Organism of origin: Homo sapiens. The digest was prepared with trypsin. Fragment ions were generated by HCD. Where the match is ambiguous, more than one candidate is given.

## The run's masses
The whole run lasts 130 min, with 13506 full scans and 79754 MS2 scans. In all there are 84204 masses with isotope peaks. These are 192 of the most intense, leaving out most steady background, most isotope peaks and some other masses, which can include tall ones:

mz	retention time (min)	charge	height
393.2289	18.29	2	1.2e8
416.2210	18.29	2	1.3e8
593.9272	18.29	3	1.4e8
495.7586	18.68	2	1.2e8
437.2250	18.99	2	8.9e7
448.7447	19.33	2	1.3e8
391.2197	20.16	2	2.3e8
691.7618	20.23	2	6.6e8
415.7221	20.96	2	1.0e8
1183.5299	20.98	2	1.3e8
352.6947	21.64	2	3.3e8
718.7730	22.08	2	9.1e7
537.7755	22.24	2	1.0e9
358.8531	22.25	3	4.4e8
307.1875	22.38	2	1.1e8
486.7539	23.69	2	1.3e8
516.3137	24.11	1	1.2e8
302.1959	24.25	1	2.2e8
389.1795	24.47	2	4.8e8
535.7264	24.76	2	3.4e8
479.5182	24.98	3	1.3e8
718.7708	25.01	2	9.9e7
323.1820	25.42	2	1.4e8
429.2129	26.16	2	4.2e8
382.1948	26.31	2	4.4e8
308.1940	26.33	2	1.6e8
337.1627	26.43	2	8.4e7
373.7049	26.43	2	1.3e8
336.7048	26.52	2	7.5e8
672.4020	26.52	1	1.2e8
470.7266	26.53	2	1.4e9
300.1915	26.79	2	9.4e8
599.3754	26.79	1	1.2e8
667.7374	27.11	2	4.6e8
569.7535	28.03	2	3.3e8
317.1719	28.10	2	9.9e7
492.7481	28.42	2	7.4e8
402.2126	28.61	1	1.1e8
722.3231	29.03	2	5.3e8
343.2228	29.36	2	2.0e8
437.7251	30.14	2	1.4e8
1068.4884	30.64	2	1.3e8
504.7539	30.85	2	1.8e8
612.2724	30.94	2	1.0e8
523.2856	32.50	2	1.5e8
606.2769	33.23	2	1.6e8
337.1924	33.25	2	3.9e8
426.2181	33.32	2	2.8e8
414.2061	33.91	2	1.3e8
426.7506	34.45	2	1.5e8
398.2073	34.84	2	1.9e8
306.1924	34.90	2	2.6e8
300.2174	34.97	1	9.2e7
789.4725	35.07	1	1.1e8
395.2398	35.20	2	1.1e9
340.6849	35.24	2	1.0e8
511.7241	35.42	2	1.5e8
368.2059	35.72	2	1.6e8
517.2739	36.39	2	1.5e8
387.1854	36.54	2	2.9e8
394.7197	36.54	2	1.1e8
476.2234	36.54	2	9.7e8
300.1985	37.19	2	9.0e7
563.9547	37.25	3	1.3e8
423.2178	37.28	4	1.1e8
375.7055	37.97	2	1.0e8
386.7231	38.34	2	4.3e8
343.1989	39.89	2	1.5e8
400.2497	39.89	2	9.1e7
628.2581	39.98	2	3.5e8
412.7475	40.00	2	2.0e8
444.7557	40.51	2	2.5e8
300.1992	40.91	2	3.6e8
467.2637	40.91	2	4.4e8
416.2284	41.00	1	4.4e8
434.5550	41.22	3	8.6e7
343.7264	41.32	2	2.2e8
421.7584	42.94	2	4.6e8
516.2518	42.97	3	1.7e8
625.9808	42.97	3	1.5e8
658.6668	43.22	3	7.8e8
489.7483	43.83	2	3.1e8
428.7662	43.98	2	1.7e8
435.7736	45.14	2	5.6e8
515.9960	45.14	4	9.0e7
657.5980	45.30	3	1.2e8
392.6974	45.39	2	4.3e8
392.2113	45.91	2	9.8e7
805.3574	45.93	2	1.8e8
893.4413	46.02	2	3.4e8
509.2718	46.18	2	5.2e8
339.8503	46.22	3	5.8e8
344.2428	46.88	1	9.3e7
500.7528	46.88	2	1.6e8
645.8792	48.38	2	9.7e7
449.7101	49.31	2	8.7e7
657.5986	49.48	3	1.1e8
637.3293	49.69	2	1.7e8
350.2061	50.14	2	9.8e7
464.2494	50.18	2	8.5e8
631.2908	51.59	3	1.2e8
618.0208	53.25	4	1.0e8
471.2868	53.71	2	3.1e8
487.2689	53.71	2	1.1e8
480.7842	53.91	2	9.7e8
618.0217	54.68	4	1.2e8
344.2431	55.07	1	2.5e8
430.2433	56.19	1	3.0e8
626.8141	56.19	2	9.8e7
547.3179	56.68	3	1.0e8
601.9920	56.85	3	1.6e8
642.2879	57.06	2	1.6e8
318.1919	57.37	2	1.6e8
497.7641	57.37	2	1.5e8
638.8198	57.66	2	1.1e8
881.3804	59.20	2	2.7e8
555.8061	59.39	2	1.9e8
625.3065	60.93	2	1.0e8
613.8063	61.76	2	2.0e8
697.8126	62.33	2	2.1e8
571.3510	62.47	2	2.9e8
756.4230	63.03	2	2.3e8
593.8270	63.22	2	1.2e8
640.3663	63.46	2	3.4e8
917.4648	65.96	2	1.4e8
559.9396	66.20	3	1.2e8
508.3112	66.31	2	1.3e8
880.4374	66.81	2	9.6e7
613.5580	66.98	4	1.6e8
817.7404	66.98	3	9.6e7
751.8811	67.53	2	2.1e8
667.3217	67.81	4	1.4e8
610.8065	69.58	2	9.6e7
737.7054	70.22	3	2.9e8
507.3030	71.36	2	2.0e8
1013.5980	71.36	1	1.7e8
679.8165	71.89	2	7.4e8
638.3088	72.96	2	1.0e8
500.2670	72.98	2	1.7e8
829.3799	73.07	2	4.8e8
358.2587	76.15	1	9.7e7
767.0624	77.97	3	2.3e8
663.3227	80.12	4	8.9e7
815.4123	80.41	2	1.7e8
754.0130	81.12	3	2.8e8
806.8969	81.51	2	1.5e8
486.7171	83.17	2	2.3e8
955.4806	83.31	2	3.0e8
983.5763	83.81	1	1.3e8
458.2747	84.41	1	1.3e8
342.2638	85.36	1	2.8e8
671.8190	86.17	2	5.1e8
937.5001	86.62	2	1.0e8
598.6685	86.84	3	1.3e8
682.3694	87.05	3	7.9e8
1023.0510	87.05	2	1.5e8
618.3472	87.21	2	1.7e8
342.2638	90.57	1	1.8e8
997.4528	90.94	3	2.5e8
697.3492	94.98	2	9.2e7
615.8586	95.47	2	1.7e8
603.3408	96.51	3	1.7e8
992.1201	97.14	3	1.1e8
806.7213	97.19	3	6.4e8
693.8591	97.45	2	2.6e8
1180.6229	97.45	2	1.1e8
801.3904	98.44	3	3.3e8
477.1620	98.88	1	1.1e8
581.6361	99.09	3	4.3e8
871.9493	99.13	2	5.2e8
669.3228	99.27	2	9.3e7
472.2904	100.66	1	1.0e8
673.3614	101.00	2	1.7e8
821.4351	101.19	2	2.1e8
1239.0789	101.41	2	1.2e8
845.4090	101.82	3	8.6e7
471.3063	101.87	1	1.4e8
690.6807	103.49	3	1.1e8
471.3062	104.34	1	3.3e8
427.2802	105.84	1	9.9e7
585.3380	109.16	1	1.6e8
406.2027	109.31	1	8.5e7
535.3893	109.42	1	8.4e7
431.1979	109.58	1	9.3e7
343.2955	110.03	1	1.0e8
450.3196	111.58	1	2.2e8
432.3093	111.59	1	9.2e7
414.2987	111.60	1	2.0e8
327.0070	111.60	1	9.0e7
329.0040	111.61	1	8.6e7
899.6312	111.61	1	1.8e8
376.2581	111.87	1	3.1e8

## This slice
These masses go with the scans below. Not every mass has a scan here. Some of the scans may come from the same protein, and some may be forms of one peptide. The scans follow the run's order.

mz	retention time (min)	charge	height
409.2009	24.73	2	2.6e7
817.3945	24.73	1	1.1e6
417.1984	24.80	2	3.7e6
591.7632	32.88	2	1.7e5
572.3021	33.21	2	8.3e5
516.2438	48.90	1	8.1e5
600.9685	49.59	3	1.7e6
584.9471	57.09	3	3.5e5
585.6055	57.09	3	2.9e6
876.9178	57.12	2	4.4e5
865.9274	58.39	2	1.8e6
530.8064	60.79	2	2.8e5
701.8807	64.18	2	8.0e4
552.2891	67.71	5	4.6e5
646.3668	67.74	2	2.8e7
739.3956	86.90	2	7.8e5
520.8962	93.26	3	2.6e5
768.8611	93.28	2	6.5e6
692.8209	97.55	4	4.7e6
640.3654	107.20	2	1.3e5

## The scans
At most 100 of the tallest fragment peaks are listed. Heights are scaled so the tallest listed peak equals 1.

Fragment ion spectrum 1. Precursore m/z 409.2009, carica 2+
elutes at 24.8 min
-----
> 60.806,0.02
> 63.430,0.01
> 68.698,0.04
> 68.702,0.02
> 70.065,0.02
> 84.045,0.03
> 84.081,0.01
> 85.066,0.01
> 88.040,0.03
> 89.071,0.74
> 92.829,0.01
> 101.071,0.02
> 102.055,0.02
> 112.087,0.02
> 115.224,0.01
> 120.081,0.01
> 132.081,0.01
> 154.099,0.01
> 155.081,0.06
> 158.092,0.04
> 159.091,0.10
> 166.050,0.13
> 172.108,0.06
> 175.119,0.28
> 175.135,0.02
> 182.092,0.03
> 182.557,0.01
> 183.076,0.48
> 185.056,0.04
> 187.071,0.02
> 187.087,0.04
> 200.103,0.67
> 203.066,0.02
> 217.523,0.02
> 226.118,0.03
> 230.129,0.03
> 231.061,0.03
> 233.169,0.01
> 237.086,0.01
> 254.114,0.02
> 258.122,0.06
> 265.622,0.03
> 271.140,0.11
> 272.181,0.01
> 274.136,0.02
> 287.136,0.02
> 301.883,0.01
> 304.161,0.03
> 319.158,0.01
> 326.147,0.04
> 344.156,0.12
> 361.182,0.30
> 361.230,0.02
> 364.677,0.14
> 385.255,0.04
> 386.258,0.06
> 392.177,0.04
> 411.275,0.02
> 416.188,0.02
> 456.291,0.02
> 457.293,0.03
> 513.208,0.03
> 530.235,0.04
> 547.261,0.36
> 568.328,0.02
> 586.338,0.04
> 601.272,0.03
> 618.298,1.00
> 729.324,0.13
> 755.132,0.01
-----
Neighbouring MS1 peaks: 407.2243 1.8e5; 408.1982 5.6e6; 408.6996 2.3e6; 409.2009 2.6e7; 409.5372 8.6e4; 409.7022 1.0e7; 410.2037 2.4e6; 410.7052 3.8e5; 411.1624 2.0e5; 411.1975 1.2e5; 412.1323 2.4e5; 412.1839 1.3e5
Peptide matches:
1) AQAWGER [0.99]
Source protein: Apolipoprotein E (APOE, P02649)
Peak assignments: 84.05 imm(E-H2O) | 101.07 imm(Q) | 102.06 imm(E) | 112.09 imm(R-NH3) | 158.09 y1-NH3+ | 159.09 imm(W) | 172.11 a2+ | 175.12 y1+ | 182.09 b2-H2O+ | 183.08 b2-NH3+ | 187.07 internal-GE | 200.10 b2+ | 230.13 internal-AW-CO | 254.11 b3-NH3+ | 258.12 internal-AW | 265.62 y4-NH3++ | 271.14 b3+ | 274.14 y4++ | 287.14 y2-NH3+ | 304.16 y2+ | 344.16 y3-NH3+ | 361.18 y3+ | 364.68 y6-H2O++ | 530.24 y4-NH3+ | 547.26 y4+ | 601.27 y5-NH3+ | 618.30 y5+ | 729.32 y6-NH3+

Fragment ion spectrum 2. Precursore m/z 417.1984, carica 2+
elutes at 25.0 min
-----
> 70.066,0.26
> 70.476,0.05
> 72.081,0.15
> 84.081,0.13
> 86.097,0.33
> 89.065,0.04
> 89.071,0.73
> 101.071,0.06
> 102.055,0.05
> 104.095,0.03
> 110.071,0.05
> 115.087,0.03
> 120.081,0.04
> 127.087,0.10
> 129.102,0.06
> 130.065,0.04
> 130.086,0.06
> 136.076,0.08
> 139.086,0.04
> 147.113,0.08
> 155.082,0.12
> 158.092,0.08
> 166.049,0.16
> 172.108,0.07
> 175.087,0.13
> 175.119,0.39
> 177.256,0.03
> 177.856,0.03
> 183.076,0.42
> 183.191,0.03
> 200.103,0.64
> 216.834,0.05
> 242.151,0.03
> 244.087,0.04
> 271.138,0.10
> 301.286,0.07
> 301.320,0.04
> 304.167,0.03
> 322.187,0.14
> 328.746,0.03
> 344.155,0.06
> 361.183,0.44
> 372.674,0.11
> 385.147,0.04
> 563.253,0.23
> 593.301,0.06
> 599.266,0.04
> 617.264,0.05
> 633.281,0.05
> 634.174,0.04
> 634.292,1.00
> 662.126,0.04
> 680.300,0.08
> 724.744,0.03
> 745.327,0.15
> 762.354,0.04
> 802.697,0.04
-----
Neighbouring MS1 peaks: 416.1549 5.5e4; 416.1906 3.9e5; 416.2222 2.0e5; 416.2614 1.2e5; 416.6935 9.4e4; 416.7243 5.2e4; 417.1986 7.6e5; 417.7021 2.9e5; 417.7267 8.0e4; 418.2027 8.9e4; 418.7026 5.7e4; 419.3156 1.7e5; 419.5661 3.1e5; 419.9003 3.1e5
Against scan 1, this peptide measures about 16.00 Da heavier. The peaks in common include that scan's b2+, b3+, y1+ and y3+. Moved by the same mass: scan 1's y4+ to 563.25, y5+ to 634.29.
Peptide matches:
1) AQAW[Oxidation]GER [0.90]
Source protein: Apolipoprotein E (APOE, P02649)
Peak assignments: 101.07 imm(Q) | 102.06 imm(E) | 158.09 y1-NH3+ | 172.11 a2+ | 175.12 y1+ | 183.08 b2-NH3+ | 200.10 b2+ | 271.14 b3+ | 344.16 y3-NH3+ | 361.18 y3+ | 372.67 y6-H2O++ | 563.25 y4+ | 617.26 y5-NH3+ | 634.29 y5+ | 745.33 y6-NH3+ | 762.35 y6+

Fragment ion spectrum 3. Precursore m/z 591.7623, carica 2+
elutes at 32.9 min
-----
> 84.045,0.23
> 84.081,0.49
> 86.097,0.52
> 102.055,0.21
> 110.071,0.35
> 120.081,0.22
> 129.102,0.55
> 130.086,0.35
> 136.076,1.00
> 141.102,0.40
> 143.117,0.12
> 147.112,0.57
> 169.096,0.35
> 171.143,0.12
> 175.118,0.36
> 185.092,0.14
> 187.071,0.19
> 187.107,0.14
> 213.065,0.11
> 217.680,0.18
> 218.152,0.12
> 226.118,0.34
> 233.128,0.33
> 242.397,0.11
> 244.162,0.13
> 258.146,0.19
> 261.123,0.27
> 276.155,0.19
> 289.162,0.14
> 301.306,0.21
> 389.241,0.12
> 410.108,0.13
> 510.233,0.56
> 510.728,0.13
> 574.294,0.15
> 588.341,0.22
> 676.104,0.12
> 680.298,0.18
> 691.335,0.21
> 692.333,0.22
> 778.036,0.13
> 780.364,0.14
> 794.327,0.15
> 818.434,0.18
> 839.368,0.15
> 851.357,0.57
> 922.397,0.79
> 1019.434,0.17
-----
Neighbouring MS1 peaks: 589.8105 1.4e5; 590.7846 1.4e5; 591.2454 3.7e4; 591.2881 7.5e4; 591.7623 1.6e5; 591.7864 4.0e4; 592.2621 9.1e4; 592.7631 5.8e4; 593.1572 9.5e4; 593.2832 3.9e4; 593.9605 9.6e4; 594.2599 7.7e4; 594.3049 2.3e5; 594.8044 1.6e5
Peptide matches:
1) YPAGNFDNER [0.99]
Source protein: Neurexin-2 (NRXN2, Q9P2S2)
Peak assignments: 84.05 imm(E-H2O) | 102.06 imm(E) | 120.08 imm(F) | 136.08 imm(Y) | 175.12 y1+ | 226.12 internal-PAG | 233.13 a2+ | 261.12 b2+ | 510.23 y9++ | 680.30 y5+ | 794.33 y6+ | 851.36 y7+ | 922.40 y8+ | 1019.43 y9+

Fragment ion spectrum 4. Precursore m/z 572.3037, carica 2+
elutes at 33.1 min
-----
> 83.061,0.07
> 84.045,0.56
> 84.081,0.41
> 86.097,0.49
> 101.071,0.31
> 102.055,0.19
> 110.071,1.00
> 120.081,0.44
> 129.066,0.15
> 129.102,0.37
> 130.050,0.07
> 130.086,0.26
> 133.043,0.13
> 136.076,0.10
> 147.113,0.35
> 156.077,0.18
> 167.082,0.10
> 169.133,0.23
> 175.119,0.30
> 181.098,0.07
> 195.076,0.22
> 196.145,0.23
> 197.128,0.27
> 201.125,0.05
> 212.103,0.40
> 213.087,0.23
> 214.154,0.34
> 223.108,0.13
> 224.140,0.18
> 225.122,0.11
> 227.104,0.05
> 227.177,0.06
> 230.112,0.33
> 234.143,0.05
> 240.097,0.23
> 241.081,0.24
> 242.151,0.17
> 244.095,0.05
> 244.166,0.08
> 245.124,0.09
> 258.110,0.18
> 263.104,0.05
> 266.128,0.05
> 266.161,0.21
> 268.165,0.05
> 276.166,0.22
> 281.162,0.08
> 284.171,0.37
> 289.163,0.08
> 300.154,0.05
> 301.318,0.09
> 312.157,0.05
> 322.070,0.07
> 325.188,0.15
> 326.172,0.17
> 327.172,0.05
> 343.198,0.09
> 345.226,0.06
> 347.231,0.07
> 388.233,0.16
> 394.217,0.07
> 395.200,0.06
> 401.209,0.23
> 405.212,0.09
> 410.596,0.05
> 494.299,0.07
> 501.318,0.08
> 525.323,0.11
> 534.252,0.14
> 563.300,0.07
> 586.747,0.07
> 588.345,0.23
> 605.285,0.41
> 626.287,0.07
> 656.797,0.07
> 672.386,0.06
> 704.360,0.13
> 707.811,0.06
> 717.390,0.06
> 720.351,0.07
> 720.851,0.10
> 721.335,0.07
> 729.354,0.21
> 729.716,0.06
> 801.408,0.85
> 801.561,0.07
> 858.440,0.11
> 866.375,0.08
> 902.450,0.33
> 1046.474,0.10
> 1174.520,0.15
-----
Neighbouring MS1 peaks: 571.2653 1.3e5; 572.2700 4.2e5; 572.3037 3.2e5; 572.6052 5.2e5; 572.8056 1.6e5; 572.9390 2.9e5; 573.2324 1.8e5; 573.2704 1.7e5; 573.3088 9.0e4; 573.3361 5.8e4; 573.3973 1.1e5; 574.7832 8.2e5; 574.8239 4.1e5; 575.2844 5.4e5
Peptide matches:
1) QLTPVAEETR [0.99]
Source protein: Apolipoprotein E (APOE, P02649)
Peak assignments: 84.05 imm(E-H2O) | 86.10 imm(L/I) | 101.07 a1+ | 102.06 imm(E) | 175.12 y1+ | 214.15 a2+ | 224.14 b2-H2O+ | 225.12 b2-NH3+ | 242.15 b2+ | 268.17 internal-PVA | 276.17 y2+ | 300.15 internal-VAE | 325.19 b3-H2O+ | 326.17 b3-NH3+ | 343.20 b3+ | 401.21 y7++ | 405.21 y3+ | 534.25 y4+ | 563.30 precursor-H2O++ | 605.29 y5+ | 704.36 y6+ | 801.41 y7+ | 902.45 y8+

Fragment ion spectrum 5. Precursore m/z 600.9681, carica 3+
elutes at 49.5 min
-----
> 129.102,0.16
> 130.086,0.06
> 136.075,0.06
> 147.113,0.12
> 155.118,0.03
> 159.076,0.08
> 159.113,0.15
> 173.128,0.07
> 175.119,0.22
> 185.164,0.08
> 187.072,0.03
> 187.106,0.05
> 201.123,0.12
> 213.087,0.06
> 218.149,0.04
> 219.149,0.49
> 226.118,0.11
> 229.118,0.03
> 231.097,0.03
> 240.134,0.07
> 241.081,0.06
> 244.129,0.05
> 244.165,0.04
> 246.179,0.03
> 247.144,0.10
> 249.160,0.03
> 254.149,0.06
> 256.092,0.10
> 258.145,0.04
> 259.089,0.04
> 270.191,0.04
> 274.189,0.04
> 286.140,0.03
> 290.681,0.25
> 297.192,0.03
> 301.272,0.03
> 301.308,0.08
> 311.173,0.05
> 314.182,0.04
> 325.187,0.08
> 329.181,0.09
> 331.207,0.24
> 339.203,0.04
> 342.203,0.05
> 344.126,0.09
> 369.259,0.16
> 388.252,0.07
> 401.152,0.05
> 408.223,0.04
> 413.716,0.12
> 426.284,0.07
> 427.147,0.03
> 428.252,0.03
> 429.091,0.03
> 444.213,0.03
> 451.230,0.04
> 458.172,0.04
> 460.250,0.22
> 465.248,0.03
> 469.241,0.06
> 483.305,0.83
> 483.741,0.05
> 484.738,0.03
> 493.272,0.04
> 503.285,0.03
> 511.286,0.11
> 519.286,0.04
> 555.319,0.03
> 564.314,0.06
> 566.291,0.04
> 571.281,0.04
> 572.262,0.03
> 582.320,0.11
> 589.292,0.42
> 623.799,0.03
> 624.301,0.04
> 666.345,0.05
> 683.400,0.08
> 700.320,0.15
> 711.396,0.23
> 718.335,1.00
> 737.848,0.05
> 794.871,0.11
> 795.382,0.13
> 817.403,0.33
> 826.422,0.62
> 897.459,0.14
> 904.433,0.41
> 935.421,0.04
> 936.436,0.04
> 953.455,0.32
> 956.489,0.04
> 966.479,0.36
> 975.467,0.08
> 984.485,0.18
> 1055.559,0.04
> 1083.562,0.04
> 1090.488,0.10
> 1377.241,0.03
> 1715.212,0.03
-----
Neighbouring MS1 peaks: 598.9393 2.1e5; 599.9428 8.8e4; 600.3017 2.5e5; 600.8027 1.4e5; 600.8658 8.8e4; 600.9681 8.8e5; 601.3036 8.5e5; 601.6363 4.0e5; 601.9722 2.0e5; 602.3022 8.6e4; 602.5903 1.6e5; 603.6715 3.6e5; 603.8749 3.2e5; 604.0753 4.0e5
Peptide matches: unknown

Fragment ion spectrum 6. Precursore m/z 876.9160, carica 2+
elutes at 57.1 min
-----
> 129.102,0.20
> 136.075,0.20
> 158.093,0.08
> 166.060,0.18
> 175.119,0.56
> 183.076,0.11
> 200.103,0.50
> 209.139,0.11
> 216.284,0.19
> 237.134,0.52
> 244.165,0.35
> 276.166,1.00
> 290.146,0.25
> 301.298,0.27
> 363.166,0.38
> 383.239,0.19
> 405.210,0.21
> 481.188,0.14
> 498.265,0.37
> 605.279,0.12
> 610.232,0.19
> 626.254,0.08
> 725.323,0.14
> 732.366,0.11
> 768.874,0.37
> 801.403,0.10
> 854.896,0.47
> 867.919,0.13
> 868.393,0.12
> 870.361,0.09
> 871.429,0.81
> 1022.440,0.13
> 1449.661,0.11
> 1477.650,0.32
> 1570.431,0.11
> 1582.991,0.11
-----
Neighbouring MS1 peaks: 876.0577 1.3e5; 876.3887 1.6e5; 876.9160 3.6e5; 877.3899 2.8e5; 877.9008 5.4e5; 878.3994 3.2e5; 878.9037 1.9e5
Compared with scan 4, the neutral mass is about 609.22 Da heavier. Recurring here: that scan's y1+, y2+, y3+, y5+ and y7+.
Peptide matches:
1) SELEEQLTPVAEETR plus a sodium ion in place of a proton (+21.982 Da), site not determined [0.90]
Source protein: Apolipoprotein E (APOE, P02649)
Peak assignments: 158.09 y1-NH3+ | 175.12 y1+ | 276.17 y2+ | 405.21 y3+ | 481.19 b4+ | 605.28 y5+ | 610.23 b5+ | 801.40 y7+ | 867.92 precursor-H2O++ | 868.39 precursor-NH3++ | 1449.66 a13+ | 1477.65 b13+

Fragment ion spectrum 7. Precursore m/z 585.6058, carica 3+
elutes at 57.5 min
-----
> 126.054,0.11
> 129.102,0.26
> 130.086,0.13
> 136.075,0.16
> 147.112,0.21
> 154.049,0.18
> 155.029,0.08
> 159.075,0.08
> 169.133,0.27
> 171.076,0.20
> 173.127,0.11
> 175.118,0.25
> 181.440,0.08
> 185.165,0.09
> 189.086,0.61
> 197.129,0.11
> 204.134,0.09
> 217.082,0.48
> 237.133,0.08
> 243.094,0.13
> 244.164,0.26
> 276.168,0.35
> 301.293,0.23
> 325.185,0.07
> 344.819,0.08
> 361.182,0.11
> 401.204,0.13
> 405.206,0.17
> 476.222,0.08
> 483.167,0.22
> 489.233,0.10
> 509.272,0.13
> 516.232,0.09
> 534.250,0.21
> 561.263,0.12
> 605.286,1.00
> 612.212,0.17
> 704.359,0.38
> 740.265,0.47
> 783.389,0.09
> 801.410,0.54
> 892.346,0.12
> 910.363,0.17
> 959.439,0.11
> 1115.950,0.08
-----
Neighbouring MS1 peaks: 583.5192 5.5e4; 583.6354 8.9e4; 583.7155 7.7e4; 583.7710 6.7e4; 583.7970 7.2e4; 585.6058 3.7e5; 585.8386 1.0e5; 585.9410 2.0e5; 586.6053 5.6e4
Compared with scan 6, this peptide measures about 1.98 Da heavier. Recurring here: that scan's y1+, y2+, y3+, y5+ and y7+. Moved by the same mass: that scan's b4+ to 483.17, b5+ to 612.21.
Peptide matches:
1) SELEEQLTPVAEETR, carrying an aluminium ion in place of three protons (+23.958 Da) at an undetermined site [0.90]
Source protein: Apolipoprotein E (APOE, P02649)
Peak assignments: 169.13 internal-PV-CO | 175.12 y1+ | 189.09 a2+ | 197.13 internal-PV | 217.08 b2+ | 276.17 y2+ | 401.20 y7++ | 405.21 y3+ | 483.17 b4+ | 516.23 y4-H2O+ | 534.25 y4+ | 605.29 y5+ | 612.21 b5+ | 704.36 y6+ | 740.27 b6+ | 783.39 y7-H2O+ | 801.41 y7+

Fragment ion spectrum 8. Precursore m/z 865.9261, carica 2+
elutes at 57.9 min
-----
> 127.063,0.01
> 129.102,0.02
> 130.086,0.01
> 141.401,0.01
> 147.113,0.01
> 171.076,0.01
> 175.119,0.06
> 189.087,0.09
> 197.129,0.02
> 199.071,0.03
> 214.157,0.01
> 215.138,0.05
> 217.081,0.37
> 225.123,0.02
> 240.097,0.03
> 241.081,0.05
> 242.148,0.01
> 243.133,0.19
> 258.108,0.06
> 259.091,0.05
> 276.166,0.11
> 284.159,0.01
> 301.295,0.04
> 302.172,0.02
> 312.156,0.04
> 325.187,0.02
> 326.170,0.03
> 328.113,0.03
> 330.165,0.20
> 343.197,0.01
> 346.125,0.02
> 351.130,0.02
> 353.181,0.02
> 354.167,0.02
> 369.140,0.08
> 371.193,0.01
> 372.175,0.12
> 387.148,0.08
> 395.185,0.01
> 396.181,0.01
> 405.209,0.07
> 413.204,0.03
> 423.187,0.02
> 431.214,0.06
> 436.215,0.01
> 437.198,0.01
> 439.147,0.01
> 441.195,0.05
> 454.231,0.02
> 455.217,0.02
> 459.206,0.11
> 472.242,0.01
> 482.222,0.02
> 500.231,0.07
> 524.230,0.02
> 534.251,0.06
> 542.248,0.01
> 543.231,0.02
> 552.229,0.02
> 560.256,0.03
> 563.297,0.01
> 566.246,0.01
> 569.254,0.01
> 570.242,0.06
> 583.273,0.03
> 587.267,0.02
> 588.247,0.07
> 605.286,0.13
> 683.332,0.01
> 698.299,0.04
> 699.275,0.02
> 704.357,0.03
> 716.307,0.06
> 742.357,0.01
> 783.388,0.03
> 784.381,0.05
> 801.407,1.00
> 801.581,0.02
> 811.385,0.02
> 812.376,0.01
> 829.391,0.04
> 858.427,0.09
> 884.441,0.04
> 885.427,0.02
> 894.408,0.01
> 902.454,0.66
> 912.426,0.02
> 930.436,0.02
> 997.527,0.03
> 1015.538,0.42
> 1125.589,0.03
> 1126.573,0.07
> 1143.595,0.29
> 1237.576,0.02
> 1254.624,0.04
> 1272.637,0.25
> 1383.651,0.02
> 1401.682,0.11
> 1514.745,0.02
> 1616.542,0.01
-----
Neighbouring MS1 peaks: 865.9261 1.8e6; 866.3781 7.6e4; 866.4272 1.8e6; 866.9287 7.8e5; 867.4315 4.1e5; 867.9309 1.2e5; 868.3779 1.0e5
Compared with scan 6, the neutral mass is about 21.98 Da lighter. The peaks in common include scan 6's y1+, y2+, y3+, y5+ and y7+. Moved by the same mass: scan 6's b4+ to 459.21, b5+ to 588.25.
Peptide matches:
1) SELEEQLTPVAEETR [0.99]
Source protein: Apolipoprotein E (APOE, P02649)
Peak assignments: 175.12 y1+ | 189.09 a2+ | 197.13 internal-PV | 199.07 b2-H2O+ | 215.14 internal-LT | 217.08 b2+ | 225.12 internal-EL-H2O | 240.10 internal-EQ-H2O | 241.08 internal-EE-H2O | 242.15 internal-QL | 243.13 internal-EL | 258.11 internal-EQ | 259.09 internal-EE | 276.17 y2+ | 302.17 a3+ | 312.16 b3-H2O+ | 325.19 internal-QLT-H2O | 330.17 b3+ | 343.20 internal-QLT | 353.18 internal-EQL-H2O | 354.17 internal-ELE-H2O | 369.14 internal-EEQ-H2O | 371.19 internal-EQL | 372.18 internal-ELE | 387.15 internal-EEQ | 405.21 y3+ | 431.21 a4+ | 441.20 b4-H2O+ | 459.21 b4+ | 472.24 internal-EQLT | 500.23 internal-LEEQ | 534.25 y4+ | 560.26 a5+ | 563.30 y10-H2O++ | 570.24 b5-H2O+ | 588.25 b5+ | 605.29 y5+ | 698.30 b6-H2O+ | 699.28 b6-NH3+ | 704.36 y6+ | 716.31 b6+ | 784.38 y7-NH3+ | 801.41 y7+ | 811.39 b7-H2O+ | 829.39 b7+ | 884.44 y8-H2O+ | 885.43 y8-NH3+ | 902.45 y8+ | 912.43 b8-H2O+ | 930.44 b8+ | 997.53 y9-H2O+ | 1015.54 y9+ | 1125.59 y10-H2O+ | 1143.60 y10+ | 1254.62 y11-H2O+ | 1272.64 y11+ | 1401.68 y12+

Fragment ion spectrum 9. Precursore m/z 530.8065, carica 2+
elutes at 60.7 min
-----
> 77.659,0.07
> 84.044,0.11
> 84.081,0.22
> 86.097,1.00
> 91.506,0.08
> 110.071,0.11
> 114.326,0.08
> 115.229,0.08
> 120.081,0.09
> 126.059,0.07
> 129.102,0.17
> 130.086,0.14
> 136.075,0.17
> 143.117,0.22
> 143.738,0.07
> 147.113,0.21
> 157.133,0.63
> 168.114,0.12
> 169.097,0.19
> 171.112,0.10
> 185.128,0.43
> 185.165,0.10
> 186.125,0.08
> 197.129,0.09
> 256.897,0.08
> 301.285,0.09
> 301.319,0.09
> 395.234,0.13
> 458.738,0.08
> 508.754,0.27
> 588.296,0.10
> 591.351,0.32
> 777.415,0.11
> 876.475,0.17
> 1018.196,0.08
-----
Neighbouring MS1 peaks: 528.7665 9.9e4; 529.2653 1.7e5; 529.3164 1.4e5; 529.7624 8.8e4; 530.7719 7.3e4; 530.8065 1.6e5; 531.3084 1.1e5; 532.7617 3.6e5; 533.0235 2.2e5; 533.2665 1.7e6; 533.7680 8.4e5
Peptide matches:
1) AIVADPVTFK [0.90]
Source protein: Neurexin-2 (NRXN2, Q9P2S2)
Peak assignments: 84.08 imm(K-NH3) | 86.10 imm(L/I) | 120.08 imm(F) | 129.10 y1-H2O+ | 130.09 y1-NH3+ | 143.12 internal-VA-CO | 147.11 y1+ | 157.13 a2+ | 171.11 internal-VA | 185.13 b2+ | 197.13 internal-PV | 591.35 y5+ | 777.42 y7+ | 876.48 y8+

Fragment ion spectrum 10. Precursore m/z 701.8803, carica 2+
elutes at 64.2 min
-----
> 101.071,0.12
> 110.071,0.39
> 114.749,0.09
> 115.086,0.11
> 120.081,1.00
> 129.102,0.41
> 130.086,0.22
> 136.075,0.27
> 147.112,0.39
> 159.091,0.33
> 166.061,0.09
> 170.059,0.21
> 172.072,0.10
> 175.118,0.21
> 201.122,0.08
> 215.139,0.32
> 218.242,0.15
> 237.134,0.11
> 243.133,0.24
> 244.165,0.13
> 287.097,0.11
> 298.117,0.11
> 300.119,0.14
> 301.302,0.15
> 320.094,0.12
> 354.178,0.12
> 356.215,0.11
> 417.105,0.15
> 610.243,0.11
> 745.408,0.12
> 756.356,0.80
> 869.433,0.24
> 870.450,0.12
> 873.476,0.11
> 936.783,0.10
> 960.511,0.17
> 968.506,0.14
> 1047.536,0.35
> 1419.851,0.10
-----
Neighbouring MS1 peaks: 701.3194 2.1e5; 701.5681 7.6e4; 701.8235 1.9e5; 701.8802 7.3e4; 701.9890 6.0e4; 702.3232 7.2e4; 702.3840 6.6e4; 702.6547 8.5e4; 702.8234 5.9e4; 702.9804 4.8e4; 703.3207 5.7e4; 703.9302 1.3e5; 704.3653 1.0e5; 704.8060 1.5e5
Peptide matches:
1) ELLSSQVTQELR [0.99]
Source protein: Apolipoprotein E (APOE, P02649)
Peak assignments: 101.07 imm(Q) | 175.12 y1+ | 215.14 a2+ | 243.13 b2+ | 356.22 b3+ | 745.41 y6+ | 873.48 y7+ | 960.51 y8+ | 968.51 b9-H2O+ | 1047.54 y9+

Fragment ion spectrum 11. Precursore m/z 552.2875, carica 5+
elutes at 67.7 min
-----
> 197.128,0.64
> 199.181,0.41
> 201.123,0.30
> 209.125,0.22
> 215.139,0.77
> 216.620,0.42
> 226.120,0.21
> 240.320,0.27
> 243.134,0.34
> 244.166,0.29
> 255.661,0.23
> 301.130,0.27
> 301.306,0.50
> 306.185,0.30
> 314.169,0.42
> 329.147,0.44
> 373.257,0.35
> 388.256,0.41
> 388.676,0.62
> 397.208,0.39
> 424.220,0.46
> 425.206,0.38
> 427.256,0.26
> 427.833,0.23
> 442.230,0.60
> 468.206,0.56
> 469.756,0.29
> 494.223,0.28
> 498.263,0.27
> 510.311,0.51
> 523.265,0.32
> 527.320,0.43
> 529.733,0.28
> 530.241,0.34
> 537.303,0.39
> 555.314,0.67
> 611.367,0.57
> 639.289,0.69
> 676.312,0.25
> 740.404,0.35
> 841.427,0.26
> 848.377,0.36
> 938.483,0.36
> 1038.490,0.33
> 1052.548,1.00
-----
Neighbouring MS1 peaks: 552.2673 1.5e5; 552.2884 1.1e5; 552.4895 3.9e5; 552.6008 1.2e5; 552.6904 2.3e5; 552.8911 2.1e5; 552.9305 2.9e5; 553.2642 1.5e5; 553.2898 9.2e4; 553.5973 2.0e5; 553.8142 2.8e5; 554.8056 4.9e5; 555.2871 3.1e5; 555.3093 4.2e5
Peptide matches:
1) QAELLLPGAEFHHYVGGPTETHVVR [0.90]
Source protein: Tripeptidyl-peptidase 1 (TPP1, O14773)
Peak assignments: 226.12 internal-PGA | 255.66 y4++ | 306.19 y5++ | 314.17 internal-AEL | 329.15 b3+ | 373.26 y3+ | 424.22 b4-H2O+ | 425.21 b4-NH3+ | 427.26 internal-AELL | 442.23 b4+ | 469.76 y8++ | 498.26 y9++ | 510.31 y4+ | 527.32 a5+ | 537.30 b5-H2O+ | 555.31 b5+ | 611.37 y5+ | 639.29 internal-PGAEFH | 740.40 y6+ | 1052.55 y10+

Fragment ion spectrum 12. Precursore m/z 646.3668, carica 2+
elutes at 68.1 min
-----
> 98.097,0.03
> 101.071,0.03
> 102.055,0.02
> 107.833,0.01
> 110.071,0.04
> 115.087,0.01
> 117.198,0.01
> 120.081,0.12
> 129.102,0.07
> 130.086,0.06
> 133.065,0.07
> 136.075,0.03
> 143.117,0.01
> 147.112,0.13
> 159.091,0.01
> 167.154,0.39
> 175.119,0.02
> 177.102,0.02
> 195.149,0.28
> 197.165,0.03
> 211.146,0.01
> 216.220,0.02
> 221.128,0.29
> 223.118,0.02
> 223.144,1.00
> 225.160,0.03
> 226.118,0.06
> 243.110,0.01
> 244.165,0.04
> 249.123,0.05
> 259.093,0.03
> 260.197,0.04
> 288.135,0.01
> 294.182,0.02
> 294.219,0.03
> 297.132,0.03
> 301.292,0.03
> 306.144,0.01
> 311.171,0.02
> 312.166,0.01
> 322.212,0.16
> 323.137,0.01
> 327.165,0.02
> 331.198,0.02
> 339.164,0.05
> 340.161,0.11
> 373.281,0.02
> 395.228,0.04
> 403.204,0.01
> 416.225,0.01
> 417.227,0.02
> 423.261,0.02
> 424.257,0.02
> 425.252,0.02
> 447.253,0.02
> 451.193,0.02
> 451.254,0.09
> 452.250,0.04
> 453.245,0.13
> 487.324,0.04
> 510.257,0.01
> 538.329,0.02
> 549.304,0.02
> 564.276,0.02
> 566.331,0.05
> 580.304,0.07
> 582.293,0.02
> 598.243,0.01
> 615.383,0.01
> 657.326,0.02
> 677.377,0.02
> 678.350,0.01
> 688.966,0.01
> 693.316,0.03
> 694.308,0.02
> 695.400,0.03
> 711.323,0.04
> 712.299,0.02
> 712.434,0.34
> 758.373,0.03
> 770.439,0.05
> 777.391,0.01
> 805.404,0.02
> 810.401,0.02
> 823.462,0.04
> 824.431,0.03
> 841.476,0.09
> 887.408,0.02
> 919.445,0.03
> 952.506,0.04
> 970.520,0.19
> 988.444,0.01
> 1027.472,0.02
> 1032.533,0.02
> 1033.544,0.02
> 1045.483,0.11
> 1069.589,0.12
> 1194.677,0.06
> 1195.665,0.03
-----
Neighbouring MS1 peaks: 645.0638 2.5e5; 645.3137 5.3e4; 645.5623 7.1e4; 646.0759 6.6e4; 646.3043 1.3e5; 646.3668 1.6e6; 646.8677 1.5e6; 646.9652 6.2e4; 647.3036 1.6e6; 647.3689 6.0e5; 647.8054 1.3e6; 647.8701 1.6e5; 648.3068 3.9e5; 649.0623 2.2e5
Peptide matches:
1) [Gln->pyro-Glu]-QLPSIEPGNLLK [0.70]
Source protein: DNA helicase B (HELB, Q8NG08), if the peptide is right
Peak assignments: 101.07 imm(Q) | 102.06 imm(E) | 129.10 y1-H2O+ | 130.09 y1-NH3+ | 147.11 y1+ | 260.20 y2+ | 294.18 a3+ | 373.28 y3+ | 487.32 y4+ | 770.44 y7+ | 805.40 b8+ | 919.45 b9+ | 1032.53 b10+ | 1033.54 b10+ 13C

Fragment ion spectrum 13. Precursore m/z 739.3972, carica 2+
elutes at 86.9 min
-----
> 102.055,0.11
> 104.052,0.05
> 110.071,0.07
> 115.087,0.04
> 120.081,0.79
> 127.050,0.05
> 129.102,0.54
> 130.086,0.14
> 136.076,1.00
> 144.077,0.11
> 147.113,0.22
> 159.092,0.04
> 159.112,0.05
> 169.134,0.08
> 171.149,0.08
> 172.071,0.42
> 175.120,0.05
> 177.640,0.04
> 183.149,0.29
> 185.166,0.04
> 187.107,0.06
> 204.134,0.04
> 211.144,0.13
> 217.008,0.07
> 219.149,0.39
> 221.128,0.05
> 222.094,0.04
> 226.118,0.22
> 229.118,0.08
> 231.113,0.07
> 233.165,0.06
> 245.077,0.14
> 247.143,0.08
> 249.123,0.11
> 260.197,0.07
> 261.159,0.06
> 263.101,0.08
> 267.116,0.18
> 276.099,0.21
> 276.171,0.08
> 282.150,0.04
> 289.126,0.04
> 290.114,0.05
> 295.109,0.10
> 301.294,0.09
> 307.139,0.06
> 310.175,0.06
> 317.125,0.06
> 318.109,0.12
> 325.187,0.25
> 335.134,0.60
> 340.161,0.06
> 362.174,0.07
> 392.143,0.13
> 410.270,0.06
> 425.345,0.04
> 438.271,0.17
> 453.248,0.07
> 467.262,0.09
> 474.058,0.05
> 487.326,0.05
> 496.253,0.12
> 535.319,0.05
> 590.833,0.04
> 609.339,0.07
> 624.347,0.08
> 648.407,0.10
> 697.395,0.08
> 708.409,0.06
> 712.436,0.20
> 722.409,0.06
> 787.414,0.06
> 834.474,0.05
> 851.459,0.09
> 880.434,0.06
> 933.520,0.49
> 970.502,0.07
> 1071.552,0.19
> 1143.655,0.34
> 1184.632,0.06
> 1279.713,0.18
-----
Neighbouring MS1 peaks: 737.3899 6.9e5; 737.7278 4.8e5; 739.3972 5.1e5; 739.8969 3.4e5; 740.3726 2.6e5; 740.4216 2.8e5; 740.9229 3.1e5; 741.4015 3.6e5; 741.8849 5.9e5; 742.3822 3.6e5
Peptide matches:
1) NGYPIPQVIWYK [0.99]
Source protein: Cell surface glycoprotein MUC18 (MCAM, P43121)
Peak assignments: 129.10 y1-H2O+ | 130.09 y1-NH3+ | 136.08 imm(Y) | 144.08 a2+ | 147.11 y1+ | 159.09 imm(W) | 172.07 b2+ | 307.14 a3+ | 310.18 y2+ | 317.13 b3-H2O+ | 318.11 b3-NH3+ | 325.19 internal-PQV | 335.13 b3+ | 438.27 internal-IPQV | 467.26 y7++ | 496.25 y3+ | 609.34 y4+ | 624.35 internal-PQVIW | 648.41 internal-PIPQVI | 708.41 y5+ | 787.41 internal-PQVIWY | 933.52 y7+ | 1143.66 y9+

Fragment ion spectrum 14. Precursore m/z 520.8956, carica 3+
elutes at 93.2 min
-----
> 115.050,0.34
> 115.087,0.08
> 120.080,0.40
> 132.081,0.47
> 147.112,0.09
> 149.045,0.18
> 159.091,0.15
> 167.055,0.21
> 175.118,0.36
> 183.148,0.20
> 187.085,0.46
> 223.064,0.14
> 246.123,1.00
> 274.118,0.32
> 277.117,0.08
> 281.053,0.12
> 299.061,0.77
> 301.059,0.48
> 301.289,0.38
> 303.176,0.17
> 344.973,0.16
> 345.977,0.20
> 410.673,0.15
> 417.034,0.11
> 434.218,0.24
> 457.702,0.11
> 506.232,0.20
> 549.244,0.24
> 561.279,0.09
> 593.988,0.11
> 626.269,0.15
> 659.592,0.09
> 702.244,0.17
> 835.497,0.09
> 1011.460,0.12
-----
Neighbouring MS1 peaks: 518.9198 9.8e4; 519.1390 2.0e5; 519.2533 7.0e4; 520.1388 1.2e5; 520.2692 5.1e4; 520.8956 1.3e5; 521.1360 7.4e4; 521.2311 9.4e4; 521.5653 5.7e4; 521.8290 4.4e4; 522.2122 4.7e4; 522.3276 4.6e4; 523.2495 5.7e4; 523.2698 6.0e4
Peptide matches:
1) SWFEPLVEDMQR with an aluminium ion in place of three protons (+23.958 Da) (unlocalised) [0.90]
Source protein: Apolipoprotein E (APOE, P02649)
Peak assignments: 120.08 imm(F) | 159.09 imm(W) | 175.12 y1+ | 246.12 a2+ | 274.12 b2+ | 277.12 internal-FE | 303.18 y2+ | 434.22 y3+ | 457.70 y7++ | 506.23 y8++ | 549.24 y4+ | 702.24 y5+

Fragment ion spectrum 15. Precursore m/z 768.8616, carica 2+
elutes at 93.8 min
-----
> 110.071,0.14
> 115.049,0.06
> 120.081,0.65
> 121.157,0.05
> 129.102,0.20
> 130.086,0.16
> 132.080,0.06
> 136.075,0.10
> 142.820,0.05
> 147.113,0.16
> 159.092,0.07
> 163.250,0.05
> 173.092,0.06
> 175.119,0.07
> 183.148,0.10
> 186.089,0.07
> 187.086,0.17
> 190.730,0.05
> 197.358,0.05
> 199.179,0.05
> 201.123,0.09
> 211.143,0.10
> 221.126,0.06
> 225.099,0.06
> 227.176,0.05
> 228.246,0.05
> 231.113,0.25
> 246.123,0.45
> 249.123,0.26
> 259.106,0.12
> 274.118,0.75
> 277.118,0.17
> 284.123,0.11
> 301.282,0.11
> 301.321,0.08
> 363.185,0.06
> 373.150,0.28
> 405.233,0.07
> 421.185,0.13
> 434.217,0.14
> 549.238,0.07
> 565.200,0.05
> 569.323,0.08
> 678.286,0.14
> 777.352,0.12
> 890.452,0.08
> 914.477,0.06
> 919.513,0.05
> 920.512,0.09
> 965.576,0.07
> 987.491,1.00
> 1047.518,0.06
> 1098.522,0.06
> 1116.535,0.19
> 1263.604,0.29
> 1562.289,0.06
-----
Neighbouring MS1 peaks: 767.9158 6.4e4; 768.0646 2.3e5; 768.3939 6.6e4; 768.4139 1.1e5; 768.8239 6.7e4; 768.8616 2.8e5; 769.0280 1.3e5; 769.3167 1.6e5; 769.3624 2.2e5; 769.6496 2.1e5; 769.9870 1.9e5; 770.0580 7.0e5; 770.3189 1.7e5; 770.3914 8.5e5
Compared with scan 14, this peptide measures about 23.96 Da lighter. The peaks in common include scan 14's b2+, y1+, y3+ and y4+. Moved by the same mass: scan 14's y5+ to 678.29.
Peptide matches:
1) SWFEPLVEDMQR [0.99]
Source protein: Apolipoprotein E (APOE, P02649)
Peak assignments: 120.08 imm(F) | 159.09 imm(W) | 175.12 y1+ | 183.15 internal-PL-CO | 211.14 internal-PL | 246.12 a2+ | 249.12 internal-FE-CO | 259.11 internal-FE-H2O | 274.12 b2+ | 277.12 internal-FE | 421.19 b3+ | 434.22 y3+ | 549.24 y4+ | 678.29 y5+ | 777.35 y6+ | 987.49 y8+ | 1098.52 y9-H2O+ | 1116.54 y9+ | 1263.60 y10+

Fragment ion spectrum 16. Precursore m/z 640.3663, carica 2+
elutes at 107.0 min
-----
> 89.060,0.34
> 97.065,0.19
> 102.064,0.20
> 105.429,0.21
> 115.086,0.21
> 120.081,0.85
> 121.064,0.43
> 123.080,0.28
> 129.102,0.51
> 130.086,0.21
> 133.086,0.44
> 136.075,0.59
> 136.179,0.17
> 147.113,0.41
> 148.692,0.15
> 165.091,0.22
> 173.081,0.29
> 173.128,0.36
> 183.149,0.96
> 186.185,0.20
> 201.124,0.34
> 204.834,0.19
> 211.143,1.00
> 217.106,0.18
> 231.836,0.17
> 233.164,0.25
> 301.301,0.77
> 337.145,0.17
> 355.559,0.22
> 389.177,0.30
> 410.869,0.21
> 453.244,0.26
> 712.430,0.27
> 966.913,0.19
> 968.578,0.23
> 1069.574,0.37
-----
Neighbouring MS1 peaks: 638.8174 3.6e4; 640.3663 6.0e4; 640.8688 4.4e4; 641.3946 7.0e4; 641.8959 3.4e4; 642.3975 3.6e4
Peptide matches: no confident match

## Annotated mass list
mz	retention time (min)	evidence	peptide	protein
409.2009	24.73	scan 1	AQAWGER	APOE
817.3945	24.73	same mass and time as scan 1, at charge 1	AQAWGER	APOE
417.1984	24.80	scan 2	AQAW[Oxidation]GER	APOE
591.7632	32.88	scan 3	YPAGNFDNER	NRXN2
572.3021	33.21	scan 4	QLTPVAEETR	APOE
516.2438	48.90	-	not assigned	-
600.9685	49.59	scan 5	not assigned	-
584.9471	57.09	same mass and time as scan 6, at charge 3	SELEEQLTPVAEETR with a sodium ion in place of a proton (+21.982 Da); the site is not settled	APOE
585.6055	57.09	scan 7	SELEEQLTPVAEETR + an aluminium ion in place of three protons (+23.958 Da) (site open)	APOE
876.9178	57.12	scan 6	SELEEQLTPVAEETR with a sodium ion in place of a proton (+21.982 Da); the site is not settled	APOE
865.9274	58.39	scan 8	SELEEQLTPVAEETR	APOE
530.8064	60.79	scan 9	AIVADPVTFK	NRXN2
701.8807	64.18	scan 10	ELLSSQVTQELR	APOE
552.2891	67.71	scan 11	QAELLLPGAEFHHYVGGPTETHVVR	TPP1
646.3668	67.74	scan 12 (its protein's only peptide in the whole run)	[Gln->pyro-Glu]-QLPSIEPGNLLK (uncertain)	HELB, if the peptide is right (rests on one peptide)
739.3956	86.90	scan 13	NGYPIPQVIWYK	MCAM
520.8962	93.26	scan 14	SWFEPLVEDMQR + an aluminium ion in place of three protons (+23.958 Da) (site open)	APOE
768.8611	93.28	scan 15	SWFEPLVEDMQR	APOE
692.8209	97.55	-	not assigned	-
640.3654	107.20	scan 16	not assigned	-

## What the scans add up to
- Scans 1, 2, 4, 6, 7, 8, 10, 14 and 15: 5 peptides of Apolipoprotein E (APOE, P02649). These scans cover residues 68-79, 94-108, 225-231 and 281-292 of its 317 residues.
- Scans 3 and 9: 2 peptides of Neurexin-2 (NRXN2, Q9P2S2). These scans cover residues 914-923 and 1250-1259 of its 1712 residues.